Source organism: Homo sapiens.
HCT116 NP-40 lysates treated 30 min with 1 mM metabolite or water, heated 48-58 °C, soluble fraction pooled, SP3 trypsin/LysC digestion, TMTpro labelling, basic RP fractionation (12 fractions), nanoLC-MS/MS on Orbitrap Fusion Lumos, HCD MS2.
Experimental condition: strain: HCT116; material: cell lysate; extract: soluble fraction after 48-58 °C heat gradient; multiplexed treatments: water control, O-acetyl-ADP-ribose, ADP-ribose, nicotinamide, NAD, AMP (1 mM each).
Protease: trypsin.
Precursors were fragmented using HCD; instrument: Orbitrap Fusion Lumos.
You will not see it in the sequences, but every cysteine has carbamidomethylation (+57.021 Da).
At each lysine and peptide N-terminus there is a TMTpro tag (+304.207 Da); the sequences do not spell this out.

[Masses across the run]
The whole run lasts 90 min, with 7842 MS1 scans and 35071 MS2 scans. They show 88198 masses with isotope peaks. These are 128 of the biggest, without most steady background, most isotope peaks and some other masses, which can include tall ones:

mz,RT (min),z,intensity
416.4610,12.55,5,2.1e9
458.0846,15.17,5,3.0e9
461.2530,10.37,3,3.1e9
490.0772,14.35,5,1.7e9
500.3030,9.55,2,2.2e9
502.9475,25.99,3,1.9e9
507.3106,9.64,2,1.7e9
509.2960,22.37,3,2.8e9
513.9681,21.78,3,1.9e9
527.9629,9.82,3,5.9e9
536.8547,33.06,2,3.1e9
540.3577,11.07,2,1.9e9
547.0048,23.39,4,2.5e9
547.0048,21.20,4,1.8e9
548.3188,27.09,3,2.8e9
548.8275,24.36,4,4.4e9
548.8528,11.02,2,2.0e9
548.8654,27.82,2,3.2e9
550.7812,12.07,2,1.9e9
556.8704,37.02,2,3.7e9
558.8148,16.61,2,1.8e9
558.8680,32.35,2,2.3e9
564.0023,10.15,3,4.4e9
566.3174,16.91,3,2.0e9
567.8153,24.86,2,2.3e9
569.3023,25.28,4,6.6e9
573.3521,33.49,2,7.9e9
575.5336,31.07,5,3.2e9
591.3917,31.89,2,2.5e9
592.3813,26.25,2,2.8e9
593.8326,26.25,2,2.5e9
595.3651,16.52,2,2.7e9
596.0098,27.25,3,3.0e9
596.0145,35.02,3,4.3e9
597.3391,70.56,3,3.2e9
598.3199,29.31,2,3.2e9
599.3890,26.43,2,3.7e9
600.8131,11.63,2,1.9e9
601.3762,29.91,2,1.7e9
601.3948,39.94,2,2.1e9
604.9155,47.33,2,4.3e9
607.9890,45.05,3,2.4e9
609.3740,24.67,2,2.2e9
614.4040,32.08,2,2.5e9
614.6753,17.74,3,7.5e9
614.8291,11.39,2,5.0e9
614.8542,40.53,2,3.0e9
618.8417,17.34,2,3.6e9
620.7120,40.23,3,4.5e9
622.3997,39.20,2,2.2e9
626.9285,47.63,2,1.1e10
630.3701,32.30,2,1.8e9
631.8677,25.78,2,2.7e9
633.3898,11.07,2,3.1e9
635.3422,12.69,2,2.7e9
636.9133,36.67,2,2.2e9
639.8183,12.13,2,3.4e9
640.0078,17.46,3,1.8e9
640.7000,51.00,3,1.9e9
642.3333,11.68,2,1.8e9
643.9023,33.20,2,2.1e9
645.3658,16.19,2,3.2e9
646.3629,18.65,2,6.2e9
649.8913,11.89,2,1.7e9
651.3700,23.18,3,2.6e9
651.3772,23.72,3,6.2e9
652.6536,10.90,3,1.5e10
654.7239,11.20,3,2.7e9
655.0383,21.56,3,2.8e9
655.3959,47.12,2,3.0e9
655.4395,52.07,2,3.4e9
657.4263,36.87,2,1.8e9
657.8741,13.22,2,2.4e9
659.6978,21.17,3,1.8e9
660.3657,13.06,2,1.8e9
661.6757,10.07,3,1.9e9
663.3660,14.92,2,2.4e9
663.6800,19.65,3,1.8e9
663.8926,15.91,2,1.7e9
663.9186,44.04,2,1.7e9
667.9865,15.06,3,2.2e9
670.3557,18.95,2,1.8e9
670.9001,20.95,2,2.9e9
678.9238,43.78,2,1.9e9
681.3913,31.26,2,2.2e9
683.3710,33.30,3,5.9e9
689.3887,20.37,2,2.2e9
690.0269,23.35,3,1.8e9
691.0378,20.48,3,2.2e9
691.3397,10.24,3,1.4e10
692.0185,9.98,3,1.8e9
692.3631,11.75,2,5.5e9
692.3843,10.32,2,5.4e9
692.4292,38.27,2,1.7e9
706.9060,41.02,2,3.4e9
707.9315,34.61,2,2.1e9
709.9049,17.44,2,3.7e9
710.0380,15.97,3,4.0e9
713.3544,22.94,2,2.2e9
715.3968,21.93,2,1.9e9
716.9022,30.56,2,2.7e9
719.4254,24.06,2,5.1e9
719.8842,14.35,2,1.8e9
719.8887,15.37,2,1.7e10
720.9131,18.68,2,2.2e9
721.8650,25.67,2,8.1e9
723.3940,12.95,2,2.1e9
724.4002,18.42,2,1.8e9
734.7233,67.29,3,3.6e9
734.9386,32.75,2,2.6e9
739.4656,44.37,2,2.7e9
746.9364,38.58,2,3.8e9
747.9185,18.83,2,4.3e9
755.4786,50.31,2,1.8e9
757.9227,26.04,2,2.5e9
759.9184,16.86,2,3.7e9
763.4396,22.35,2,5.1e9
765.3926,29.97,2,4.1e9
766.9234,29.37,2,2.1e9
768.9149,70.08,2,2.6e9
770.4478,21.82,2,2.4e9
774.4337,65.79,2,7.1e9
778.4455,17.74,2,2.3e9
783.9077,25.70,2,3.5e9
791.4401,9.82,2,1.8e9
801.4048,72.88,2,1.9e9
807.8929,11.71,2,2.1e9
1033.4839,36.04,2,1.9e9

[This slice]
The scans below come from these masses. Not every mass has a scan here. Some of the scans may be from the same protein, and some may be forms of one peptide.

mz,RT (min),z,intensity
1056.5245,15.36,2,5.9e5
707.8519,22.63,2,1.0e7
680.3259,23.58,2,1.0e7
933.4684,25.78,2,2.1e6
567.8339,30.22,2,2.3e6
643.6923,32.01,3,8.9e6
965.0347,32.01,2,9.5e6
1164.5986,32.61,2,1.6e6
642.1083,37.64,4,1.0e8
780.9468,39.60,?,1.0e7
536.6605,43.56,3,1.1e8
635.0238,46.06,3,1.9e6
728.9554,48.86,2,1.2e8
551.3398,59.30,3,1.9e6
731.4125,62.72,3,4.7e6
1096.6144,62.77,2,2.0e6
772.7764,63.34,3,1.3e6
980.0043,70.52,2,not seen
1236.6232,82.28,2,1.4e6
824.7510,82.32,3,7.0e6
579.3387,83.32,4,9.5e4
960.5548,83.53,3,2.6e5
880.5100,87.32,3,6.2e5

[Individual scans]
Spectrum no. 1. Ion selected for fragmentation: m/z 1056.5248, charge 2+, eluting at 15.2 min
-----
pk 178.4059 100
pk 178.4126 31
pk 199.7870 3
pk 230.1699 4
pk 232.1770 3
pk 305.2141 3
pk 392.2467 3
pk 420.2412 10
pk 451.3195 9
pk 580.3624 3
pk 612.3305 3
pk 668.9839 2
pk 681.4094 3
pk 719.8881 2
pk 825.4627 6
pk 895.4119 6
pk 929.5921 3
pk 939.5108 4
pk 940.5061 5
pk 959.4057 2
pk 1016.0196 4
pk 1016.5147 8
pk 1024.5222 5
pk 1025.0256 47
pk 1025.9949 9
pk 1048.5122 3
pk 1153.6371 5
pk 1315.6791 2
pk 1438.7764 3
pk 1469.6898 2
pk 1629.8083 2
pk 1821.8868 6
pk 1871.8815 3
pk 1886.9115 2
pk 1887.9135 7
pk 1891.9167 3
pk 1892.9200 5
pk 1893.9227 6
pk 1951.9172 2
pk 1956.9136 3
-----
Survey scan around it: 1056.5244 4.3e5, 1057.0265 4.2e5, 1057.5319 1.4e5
Match: DM(ox)YNDTLNGSTEK 90%
From: KH domain-containing RNA-binding protein QKI (QKI, Q96PU8)
Interpreted peaks: whole tag = 305.2141 | a1 = 392.2467 | b1 = 420.2412 | y1 = 451.3195 | y2 = 580.3624 | y3 = 681.4094 | y5 = 825.4627 | b5-CH4SO = 895.4119 | y6 = 939.5108 | b5 = 959.4057 | p-CH4SO^2 = 1024.5222 | y8 = 1153.6371

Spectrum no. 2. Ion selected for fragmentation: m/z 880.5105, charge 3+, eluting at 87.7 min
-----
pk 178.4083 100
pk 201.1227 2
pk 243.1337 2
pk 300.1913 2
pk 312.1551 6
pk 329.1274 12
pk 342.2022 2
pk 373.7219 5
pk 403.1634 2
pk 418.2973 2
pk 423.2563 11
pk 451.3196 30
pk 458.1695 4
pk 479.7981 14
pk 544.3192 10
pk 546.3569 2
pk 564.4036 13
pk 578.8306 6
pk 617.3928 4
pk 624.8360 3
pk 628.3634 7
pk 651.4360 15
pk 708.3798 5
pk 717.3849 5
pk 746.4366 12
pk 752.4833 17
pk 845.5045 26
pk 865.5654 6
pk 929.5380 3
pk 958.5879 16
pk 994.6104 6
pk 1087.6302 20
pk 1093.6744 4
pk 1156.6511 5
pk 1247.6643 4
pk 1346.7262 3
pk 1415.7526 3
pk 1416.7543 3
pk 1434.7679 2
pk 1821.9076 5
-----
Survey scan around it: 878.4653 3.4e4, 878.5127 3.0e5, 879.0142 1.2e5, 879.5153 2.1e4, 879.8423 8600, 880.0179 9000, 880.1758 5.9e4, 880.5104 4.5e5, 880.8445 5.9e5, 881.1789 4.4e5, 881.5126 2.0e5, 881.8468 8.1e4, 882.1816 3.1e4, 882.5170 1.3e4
Match: LQAEVLECVSLVELTSLK 99%
From: Adenine phosphoribosyltransferase (APRT, P07741)
Interpreted peaks: int SL = 201.1227 | int LE = 243.1337 | int VSL = 300.1913 | int EVL = 342.2022 | int LEC = 403.1634 | b1 = 418.2973 | y1 = 451.3196 | b2 = 546.3569 | y2 = 564.4036 | b3 = 617.3928 | y3 = 651.4360 | b4 = 746.4366 | y4 = 752.4833 | b5 = 845.5045 | y5 = 865.5654 | b6 = 958.5879 | y6 = 994.6104 | b7 = 1087.6302 | y7 = 1093.6744 | b8 = 1247.6643 | b9 = 1346.7262 | b10-H2O = 1415.7526 | b10-H2O+i = 1416.7543

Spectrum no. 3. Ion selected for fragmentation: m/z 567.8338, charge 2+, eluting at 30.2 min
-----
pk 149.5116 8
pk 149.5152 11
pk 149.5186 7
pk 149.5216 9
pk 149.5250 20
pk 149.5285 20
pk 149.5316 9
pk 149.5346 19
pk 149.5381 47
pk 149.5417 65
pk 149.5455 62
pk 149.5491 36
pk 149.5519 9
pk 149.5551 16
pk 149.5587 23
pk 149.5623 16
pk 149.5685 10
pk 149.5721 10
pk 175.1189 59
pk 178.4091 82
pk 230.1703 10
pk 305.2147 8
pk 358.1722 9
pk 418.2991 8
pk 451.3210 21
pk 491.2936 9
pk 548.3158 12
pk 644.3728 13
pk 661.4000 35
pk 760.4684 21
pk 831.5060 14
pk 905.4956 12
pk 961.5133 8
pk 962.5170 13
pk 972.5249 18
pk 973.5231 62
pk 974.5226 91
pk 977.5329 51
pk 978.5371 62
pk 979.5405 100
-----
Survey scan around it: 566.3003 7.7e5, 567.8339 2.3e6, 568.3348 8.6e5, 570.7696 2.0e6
Match: WGLVAER 99%
From: Piezo-type mechanosensitive ion channel component 1 (PIEZO1, Q92508)
Interpreted peaks: y1 = 175.1189 | whole tag = 305.2147 | y3-NH3 = 358.1722 | b1 = 491.2936 | b2 = 548.3158 | y6 = 644.3728 | b3 = 661.4000 | b4 = 760.4684 | b5 = 831.5060

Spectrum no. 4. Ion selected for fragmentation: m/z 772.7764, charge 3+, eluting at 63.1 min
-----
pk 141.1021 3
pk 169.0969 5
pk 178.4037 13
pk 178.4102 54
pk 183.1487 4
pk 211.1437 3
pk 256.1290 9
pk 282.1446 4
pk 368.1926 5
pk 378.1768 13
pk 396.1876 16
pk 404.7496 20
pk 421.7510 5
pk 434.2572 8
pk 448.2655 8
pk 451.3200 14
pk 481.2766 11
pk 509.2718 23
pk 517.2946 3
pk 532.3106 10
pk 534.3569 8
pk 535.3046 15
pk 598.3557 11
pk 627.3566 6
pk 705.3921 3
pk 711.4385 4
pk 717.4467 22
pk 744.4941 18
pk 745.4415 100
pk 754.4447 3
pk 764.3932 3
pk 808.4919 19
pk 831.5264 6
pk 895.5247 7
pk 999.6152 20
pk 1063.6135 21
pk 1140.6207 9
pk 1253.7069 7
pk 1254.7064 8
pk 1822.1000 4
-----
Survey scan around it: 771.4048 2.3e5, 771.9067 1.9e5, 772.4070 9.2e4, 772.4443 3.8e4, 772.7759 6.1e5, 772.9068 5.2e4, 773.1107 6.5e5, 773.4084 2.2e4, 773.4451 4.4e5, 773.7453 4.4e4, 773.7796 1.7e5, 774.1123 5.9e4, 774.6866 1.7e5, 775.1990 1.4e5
Match: ETPLPPSNLPASPLM(ox)K 99%
From: E3 ubiquitin-protein ligase TRIM13 (TRIM13, O60858)
Interpreted peaks: int PA-CO = 141.1021 | int PA = 169.0969 | int PL-CO = 183.1487 | int PL = 211.1437 | int PAS = 256.1290 | int PPS = 282.1446 | int PPSN = 396.1876 | y4^2 = 404.7496 | b1 = 434.2572 | y5^2 = 448.2655 | y1 = 451.3200 | int PPSNL = 509.2718 | b2-H2O = 517.2946 | y7^2 = 532.3106 | y2-CH4SO = 534.3569 | b2 = 535.3046 | y2 = 598.3557 | y3 = 711.4385 | a4 = 717.4467 | y4-CH4SO = 744.4941 | b4 = 745.4415 | y4 = 808.4919 | y5-CH4SO = 831.5264 | y5 = 895.5247 | y7-CH4SO = 999.6152 | y7 = 1063.6135 | b8 = 1140.6207 | b9 = 1253.7069 | b9+i = 1254.7064

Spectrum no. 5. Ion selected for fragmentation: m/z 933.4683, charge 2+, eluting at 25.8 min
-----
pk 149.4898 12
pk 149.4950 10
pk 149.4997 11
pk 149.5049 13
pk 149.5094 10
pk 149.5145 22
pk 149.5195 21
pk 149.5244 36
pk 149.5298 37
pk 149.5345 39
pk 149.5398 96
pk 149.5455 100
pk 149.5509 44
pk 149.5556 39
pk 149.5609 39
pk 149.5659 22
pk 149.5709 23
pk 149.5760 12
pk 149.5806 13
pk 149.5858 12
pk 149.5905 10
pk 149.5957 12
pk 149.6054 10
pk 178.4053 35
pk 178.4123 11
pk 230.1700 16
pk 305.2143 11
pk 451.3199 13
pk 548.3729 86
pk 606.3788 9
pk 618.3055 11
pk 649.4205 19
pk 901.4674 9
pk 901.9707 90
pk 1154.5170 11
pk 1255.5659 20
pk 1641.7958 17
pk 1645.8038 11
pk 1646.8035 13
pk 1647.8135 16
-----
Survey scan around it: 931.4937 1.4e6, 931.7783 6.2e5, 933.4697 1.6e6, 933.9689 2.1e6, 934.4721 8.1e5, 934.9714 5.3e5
Match: M(ox)DDFECVTPK 90%
From: Spindle and kinetochore-associated protein 3 (SKA3, Q8IX90)
Interpreted peaks: whole tag = 305.2143 | y1 = 451.3199 | y2 = 548.3729 | b3-CH4SO = 618.3055 | y3 = 649.4205 | p-CH4SO^2 = 901.4674

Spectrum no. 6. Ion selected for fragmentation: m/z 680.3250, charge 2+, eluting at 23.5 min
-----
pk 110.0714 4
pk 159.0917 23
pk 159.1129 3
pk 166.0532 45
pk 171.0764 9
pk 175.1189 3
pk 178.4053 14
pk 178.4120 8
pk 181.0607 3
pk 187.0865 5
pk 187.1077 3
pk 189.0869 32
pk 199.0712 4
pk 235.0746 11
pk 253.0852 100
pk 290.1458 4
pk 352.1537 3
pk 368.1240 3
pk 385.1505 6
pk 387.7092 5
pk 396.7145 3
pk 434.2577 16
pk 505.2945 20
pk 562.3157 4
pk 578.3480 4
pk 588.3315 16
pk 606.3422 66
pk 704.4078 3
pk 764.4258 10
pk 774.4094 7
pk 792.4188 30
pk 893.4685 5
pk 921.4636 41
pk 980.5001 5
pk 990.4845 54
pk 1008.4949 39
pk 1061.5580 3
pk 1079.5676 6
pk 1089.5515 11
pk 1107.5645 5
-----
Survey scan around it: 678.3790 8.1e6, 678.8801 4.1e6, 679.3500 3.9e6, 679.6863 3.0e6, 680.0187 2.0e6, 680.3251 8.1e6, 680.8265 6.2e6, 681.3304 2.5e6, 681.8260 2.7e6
Match: EATWESVSM(ox) 99%
From: ATP-dependent 6-phosphofructokinase, muscle type (PFKM, P08237)
Interpreted peaks: imm W = 159.0917 | int SV-CO = 159.1129 | y1 = 166.0532 | int SV = 187.1077 | y2-CH4SO = 189.0869 | y2-H2O = 235.0746 | y2 = 253.0852 | y3 = 352.1537 | b1 = 434.2577 | b2 = 505.2945 | a3 = 578.3480 | b3-H2O = 588.3315 | b3 = 606.3422 | a4 = 764.4258 | b4-H2O = 774.4094 | b4 = 792.4188 | a5 = 893.4685 | b5 = 921.4636 | a6 = 980.5001 | b6-H2O = 990.4845 | b6 = 1008.4949 | a7 = 1079.5676 | b7-H2O = 1089.5515 | b7 = 1107.5645

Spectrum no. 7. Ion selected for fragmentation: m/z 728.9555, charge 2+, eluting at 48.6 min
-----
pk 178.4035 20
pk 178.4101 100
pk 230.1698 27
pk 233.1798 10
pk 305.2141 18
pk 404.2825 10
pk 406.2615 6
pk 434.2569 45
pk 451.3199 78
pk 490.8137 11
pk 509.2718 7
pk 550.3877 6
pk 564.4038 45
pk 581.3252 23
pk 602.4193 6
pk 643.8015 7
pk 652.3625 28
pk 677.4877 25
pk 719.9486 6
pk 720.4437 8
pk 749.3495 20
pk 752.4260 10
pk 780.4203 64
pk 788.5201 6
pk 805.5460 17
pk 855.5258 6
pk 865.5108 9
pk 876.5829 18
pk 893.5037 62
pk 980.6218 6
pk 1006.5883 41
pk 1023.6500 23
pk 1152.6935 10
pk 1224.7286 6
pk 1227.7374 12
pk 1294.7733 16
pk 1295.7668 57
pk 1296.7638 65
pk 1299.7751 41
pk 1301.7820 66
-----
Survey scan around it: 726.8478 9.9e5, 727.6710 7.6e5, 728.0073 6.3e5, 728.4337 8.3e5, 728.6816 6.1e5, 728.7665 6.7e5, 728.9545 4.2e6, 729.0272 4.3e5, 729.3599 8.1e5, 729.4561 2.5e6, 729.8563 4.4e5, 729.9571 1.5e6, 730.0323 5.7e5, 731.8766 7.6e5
Match: EFAQIIK 50%; else EFAQLIK 50%
The I/L forms fit the peaks equally well.
From: Fumarate hydratase, mitochondrial (FH, P07954) (or a close relative)
Interpreted peaks, taking the likeliest candidate: whole tag = 305.2141 | a1 = 406.2615 | b1 = 434.2569 | y1 = 451.3199 | y2 = 564.4038 | b2 = 581.3252 | b3 = 652.3625 | y3 = 677.4877 | p-H2O^2 = 719.9486 | p-NH3^2 = 720.4437 | a4 = 752.4260 | b4 = 780.4203 | y4-NH3 = 788.5201 | y4 = 805.5460 | a5 = 865.5108 | y5 = 876.5829 | b5 = 893.5037 | b6 = 1006.5883 | y6 = 1023.6500

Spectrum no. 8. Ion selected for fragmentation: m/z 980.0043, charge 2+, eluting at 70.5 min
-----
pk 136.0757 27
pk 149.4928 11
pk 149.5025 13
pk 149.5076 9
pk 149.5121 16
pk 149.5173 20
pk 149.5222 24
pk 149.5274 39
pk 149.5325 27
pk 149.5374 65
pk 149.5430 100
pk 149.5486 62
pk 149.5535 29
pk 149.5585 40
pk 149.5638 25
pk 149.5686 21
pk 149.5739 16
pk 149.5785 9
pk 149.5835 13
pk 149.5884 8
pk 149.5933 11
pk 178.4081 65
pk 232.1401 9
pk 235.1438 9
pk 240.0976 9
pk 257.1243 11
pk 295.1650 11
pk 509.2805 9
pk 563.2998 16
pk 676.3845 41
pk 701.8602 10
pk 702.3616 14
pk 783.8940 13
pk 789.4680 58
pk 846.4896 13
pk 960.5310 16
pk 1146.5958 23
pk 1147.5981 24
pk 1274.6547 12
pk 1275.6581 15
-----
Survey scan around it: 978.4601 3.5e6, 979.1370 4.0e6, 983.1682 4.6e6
Match: no confident match

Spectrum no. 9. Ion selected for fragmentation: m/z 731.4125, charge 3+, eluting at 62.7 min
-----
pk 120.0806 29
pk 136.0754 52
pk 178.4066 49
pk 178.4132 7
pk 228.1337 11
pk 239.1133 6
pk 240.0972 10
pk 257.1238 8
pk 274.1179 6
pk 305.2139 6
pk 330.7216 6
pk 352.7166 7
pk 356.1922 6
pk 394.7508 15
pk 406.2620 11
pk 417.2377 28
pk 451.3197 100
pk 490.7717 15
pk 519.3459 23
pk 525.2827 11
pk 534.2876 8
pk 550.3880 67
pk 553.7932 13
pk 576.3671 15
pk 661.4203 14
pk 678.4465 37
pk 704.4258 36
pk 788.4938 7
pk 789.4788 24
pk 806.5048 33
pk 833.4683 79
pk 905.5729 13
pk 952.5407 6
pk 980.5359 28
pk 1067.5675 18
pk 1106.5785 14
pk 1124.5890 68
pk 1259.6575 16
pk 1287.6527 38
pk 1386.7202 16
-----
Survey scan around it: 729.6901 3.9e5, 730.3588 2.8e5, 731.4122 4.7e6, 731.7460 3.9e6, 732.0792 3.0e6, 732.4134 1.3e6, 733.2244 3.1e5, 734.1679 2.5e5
Match: TLGQEFSGYVQQVK 99%
From: Fumarate hydratase, mitochondrial (FH, P07954)
Interpreted peaks: imm F = 120.0806 | imm Y = 136.0754 | int VQ = 228.1337 | int QQ = 257.1238 | whole tag = 305.2139 | int VQQ = 356.1922 | b1 = 406.2620 | y1 = 451.3197 | b2 = 519.3459 | y2 = 550.3880 | b3 = 576.3671 | y3-NH3 = 661.4203 | y3 = 678.4465 | b4 = 704.4258 | y4-H2O = 788.4938 | y4-NH3 = 789.4788 | y4 = 806.5048 | b5 = 833.4683 | y5 = 905.5729 | a6 = 952.5407 | b6 = 980.5359 | b7 = 1067.5675 | b8-H2O = 1106.5785 | b8 = 1124.5890 | a9 = 1259.6575 | b9 = 1287.6527 | b10 = 1386.7202

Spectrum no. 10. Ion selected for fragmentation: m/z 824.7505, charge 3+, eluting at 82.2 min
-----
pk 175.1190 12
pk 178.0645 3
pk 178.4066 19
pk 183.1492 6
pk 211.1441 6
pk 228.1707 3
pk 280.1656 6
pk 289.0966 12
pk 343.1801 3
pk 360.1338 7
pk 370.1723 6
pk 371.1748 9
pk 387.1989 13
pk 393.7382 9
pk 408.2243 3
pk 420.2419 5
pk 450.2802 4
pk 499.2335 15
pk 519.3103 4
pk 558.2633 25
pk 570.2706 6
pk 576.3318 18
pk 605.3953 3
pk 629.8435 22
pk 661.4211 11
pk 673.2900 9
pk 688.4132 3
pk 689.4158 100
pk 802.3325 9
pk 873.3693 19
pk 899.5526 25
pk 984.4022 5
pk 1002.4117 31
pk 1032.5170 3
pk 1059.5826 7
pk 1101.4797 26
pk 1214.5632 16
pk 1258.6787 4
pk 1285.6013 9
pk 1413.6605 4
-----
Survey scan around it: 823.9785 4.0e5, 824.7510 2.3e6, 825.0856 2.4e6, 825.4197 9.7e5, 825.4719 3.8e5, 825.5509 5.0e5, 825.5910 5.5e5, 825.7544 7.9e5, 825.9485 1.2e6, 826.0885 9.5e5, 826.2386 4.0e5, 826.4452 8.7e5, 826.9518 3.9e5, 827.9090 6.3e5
Match: DVGLPLCQALVEAEDGNPDR 99%
From: Tetratricopeptide repeat protein 38 (TTC38, Q5R3I4)
Interpreted peaks: y1 = 175.1190 | int LP-CO = 183.1492 | int LP = 211.1441 | int CQ = 289.0966 | int CQA = 360.1338 | y3-NH3 = 370.1723 | int PLC = 371.1748 | y3 = 387.1989 | b1 = 420.2419 | int PLCQ = 499.2335 | b2 = 519.3103 | y5 = 558.2633 | int PLCQA = 570.2706 | b3 = 576.3318 | a4 = 661.4211 | y6 = 673.2900 | b4 = 689.4158 | y7 = 802.3325 | y8 = 873.3693 | b6 = 899.5526 | y9-H2O = 984.4022 | y9 = 1002.4117 | b7 = 1059.5826 | y10 = 1101.4797 | y11 = 1214.5632 | b9 = 1258.6787 | y12 = 1285.6013 | y13 = 1413.6605

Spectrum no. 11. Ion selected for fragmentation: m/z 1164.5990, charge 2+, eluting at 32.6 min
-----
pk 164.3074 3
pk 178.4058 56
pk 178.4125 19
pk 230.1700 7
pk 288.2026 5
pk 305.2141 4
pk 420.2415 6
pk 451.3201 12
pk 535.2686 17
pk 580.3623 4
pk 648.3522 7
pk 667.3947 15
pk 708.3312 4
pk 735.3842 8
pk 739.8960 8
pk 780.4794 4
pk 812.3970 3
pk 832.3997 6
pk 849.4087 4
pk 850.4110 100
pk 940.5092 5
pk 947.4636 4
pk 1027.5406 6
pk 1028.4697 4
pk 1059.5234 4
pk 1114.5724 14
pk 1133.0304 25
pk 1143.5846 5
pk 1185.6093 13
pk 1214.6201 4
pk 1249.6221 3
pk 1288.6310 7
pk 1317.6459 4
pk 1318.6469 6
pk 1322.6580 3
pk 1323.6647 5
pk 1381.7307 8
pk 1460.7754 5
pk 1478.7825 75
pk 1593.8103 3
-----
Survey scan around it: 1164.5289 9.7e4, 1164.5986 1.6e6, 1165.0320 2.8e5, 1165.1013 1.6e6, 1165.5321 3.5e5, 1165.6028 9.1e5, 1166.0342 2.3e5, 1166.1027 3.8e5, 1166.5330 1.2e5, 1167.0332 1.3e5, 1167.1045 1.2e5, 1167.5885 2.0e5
Match: DDLSDPPVASSCISEK 99%
From: Spindle and kinetochore-associated protein 3 (SKA3, Q8IX90)
Interpreted peaks: whole tag = 305.2141 | b1 = 420.2415 | y1 = 451.3201 | b2 = 535.2686 | y2 = 580.3623 | b3 = 648.3522 | y3 = 667.3947 | b4 = 735.3842 | y11^2 = 739.8960 | y4 = 780.4794 | b5-H2O = 832.3997 | b5 = 850.4110 | y5 = 940.5092 | b6 = 947.4636 | y6 = 1027.5406 | y7 = 1114.5724 | b8 = 1143.5846 | y8 = 1185.6093 | b9 = 1214.6201 | y10 = 1381.7307 | y11-H2O = 1460.7754 | y11 = 1478.7825 | y12 = 1593.8103

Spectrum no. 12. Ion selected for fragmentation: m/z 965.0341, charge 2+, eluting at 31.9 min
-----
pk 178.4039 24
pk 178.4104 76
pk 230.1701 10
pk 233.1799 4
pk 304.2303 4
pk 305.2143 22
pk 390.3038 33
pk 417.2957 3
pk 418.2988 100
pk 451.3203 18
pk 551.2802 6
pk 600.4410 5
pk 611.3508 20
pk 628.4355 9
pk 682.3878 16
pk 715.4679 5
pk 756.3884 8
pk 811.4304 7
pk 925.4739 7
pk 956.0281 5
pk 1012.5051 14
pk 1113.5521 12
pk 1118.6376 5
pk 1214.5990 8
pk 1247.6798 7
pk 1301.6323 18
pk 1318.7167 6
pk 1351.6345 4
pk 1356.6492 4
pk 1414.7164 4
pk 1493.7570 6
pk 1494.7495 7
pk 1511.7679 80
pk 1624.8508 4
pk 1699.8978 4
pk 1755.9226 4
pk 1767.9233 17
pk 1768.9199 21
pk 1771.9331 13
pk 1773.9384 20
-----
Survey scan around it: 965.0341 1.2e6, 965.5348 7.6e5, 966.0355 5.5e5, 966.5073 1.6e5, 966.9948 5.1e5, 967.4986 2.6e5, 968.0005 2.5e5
Match: LPLSTTSNEACK 99%
From: Tetratricopeptide repeat protein 38 (TTC38, Q5R3I4)
Interpreted peaks: whole tag = 305.2143 | a1 = 390.3038 | b1 = 418.2988 | y1 = 451.3203 | a3 = 600.4410 | y2 = 611.3508 | b3 = 628.4355 | y3 = 682.3878 | b4 = 715.4679 | y11^2 = 756.3884 | y4 = 811.4304 | y5 = 925.4739 | p-H2O^2 = 956.0281 | y6 = 1012.5051 | y7 = 1113.5521 | b8 = 1118.6376 | y8 = 1214.5990 | b9 = 1247.6798 | y9 = 1301.6323 | b10 = 1318.7167 | y10 = 1414.7164 | y11-H2O = 1493.7570 | y11-NH3 = 1494.7495 | y11 = 1511.7679

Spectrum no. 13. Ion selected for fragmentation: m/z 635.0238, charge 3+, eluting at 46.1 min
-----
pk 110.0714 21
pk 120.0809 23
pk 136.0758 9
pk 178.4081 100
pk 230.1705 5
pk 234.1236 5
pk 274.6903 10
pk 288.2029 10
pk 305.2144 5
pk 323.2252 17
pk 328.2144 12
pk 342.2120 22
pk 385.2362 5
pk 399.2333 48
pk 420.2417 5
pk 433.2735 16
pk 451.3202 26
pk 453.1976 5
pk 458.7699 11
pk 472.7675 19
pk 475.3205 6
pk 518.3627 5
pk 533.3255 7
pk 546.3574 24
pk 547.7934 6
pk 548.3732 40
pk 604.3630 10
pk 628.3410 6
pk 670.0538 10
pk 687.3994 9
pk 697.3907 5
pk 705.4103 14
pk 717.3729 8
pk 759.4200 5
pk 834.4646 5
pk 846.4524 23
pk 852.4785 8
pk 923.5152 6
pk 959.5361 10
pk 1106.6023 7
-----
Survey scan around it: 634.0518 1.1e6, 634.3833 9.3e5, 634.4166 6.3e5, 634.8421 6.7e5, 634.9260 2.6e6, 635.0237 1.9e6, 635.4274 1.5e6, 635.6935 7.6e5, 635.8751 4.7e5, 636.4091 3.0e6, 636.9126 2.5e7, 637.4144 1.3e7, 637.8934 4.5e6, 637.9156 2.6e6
Match: AVETFANGNFPK 99%
From: Tetratricopeptide repeat protein 38 (TTC38, Q5R3I4)
Interpreted peaks: imm F = 120.0809 | y2^2 = 274.6903 | whole tag = 305.2144 | y1 = 451.3202 | b2 = 475.3205 | y2 = 548.3732 | b3 = 604.3630 | b4-H2O = 687.3994 | b4 = 705.4103 | b5-H2O = 834.4646 | b5 = 852.4785 | b6 = 923.5152

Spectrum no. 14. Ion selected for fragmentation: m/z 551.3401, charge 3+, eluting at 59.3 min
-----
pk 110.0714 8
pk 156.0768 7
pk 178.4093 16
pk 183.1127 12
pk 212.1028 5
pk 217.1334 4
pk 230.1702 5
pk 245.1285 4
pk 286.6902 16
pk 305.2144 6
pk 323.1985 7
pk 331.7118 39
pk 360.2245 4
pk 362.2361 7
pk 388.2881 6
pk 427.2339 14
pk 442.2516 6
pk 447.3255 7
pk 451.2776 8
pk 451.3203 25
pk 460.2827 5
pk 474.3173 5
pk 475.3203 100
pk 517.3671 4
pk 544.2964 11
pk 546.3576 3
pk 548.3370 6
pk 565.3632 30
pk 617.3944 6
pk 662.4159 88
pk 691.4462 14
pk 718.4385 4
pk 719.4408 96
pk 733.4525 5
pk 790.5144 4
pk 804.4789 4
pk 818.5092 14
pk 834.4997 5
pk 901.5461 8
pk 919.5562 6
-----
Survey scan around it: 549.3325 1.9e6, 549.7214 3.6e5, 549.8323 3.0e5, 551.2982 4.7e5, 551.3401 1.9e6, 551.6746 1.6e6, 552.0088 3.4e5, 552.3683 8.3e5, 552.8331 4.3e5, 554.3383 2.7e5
Match: GLPFVTAPNK 99%
From: Fumarate hydratase, mitochondrial (FH, P07954)
Interpreted peaks: int PN = 212.1028 | int PF-CO = 217.1334 | int PF = 245.1285 | whole tag = 305.2144 | y3-NH3^2 = 323.1985 | y3^2 = 331.7118 | b1 = 362.2361 | a2 = 447.3255 | y1 = 451.3203 | b2 = 475.3203 | y2-NH3 = 548.3370 | y2 = 565.3632 | y3 = 662.4159 | a4 = 691.4462 | b4 = 719.4408 | y4 = 733.4525 | a5 = 790.5144 | b5 = 818.5092 | y5 = 834.4997 | b6-H2O = 901.5461 | b6 = 919.5562

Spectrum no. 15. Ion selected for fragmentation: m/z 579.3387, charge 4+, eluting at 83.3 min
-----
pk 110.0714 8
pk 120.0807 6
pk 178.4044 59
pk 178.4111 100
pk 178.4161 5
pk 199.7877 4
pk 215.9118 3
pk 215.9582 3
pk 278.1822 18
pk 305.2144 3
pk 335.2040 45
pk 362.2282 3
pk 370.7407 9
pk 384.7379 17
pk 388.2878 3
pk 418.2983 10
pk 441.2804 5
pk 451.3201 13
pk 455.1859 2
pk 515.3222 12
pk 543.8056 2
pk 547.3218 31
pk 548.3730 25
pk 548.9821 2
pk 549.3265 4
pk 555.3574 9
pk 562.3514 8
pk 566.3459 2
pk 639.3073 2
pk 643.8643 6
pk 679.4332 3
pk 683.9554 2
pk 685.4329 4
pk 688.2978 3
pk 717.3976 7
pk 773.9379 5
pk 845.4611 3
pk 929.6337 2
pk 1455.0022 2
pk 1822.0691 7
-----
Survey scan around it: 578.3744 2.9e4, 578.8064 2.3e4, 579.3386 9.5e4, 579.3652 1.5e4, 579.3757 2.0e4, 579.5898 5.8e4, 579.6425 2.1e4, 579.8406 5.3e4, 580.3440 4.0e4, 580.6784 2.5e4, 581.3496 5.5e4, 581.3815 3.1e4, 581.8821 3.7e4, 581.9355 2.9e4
Match: LHNVLFSILQCHPK 99%
From: Unhealthy ribosome biogenesis protein 2 homolog (URB2, Q14146)
Interpreted peaks: imm H = 110.0714 | imm F = 120.0807 | b2^2 = 278.1822 | whole tag = 305.2144 | b3^2 = 335.2040 | b4^2 = 384.7379 | b1 = 418.2983 | b5^2 = 441.2804 | y1 = 451.3201 | y6^2 = 543.8056 | y2 = 548.3730 | b2 = 555.3574 | y8^2 = 643.8643 | y3 = 685.4329 | y9^2 = 717.3976 | y10^2 = 773.9379 | y4 = 845.4611

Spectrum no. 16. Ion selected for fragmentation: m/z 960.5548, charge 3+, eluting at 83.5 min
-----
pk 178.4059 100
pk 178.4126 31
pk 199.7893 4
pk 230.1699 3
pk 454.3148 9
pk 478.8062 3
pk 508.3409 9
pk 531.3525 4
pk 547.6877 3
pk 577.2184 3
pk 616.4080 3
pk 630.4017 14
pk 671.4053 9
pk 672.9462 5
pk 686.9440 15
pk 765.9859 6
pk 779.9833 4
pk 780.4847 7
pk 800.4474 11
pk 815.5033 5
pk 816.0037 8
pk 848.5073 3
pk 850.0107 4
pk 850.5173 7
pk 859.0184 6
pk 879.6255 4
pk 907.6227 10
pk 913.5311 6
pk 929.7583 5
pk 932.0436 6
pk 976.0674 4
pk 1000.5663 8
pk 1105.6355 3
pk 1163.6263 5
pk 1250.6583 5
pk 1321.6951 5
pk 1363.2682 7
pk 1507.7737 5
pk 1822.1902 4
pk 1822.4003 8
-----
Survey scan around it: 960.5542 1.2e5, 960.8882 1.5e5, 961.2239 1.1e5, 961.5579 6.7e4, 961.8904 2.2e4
Match: GKLPGPTLWASYSLEYGK 99%
From: Adenine phosphoribosyltransferase (APRT, P07741)
Interpreted peaks: b3^2 = 454.3148 | y2 = 508.3409 | b5^2 = 531.3525 | b7^2 = 630.4017 | y3 = 671.4053 | b8^2 = 686.9440 | b9^2 = 779.9833 | b9^2+i = 780.4847 | y4 = 800.4474 | b10^2 = 815.5033 | b10^2+i = 816.0037 | b11-H2O^2 = 850.0107 | b11-H2O^2+i = 850.5173 | b11^2 = 859.0184 | a3 = 879.6255 | b3 = 907.6227 | y5 = 913.5311 | b12-NH3^2 = 932.0436 | y6 = 1000.5663 | y7 = 1163.6263 | y8 = 1250.6583 | y9 = 1321.6951 | y10 = 1507.7737

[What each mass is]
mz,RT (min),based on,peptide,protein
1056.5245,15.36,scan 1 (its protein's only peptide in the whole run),DM(ox)YNDTLNGSTEK,QKI (rests on one peptide)
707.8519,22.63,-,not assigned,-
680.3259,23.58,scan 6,EATWESVSM(ox),PFKM
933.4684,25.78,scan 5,M(ox)DDFECVTPK,SKA3
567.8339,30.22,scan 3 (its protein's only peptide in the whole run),WGLVAER,PIEZO1 (rests on one peptide)
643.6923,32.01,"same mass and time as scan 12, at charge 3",LPLSTTSNEACK,TTC38
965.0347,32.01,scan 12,LPLSTTSNEACK,TTC38
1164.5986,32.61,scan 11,DDLSDPPVASSCISEK,SKA3
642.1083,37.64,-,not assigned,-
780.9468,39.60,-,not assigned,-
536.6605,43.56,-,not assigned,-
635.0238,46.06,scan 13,AVETFANGNFPK,TTC38
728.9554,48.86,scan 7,EFAQIIK (I or L uncertain),FH (or a close relative)
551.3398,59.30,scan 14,GLPFVTAPNK,FH
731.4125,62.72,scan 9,TLGQEFSGYVQQVK,FH
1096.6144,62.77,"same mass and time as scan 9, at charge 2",TLGQEFSGYVQQVK,FH
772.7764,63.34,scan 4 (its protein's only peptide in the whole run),ETPLPPSNLPASPLM(ox)K,TRIM13 (rests on one peptide)
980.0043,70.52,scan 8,not assigned,-
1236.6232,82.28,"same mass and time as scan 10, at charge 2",DVGLPLCQALVEAEDGNPDR,TTC38
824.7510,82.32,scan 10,DVGLPLCQALVEAEDGNPDR,TTC38
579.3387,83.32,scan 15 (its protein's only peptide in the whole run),LHNVLFSILQCHPK,URB2 (rests on one peptide)
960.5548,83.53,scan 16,GKLPGPTLWASYSLEYGK,APRT
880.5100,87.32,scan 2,LQAEVLECVSLVELTSLK,APRT

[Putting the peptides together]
- Scans 2 and 16: 2 peptides of Adenine phosphoribosyltransferase (APRT, P07741). These scans cover residues 90-107 and 146-163 of its 180 residues.
- Scans 5 and 11: 2 peptides of Spindle and kinetochore-associated protein 3 (SKA3, Q8IX90). These scans cover residues 136-151 and 210-219 of its 412 residues.
- Scans 7, 9 and 14: 3 peptides of Fumarate hydratase, mitochondrial (FH, P07954). These scans cover residues 224-230, 243-256 and 302-311 of its 510 residues. 1 of the peptides could also come from a close relative.
- Scans 10, 12 and 13: 3 peptides of Tetratricopeptide repeat protein 38 (TTC38, Q5R3I4). These scans cover residues 18-29, 115-126 and 374-393 of its 469 residues.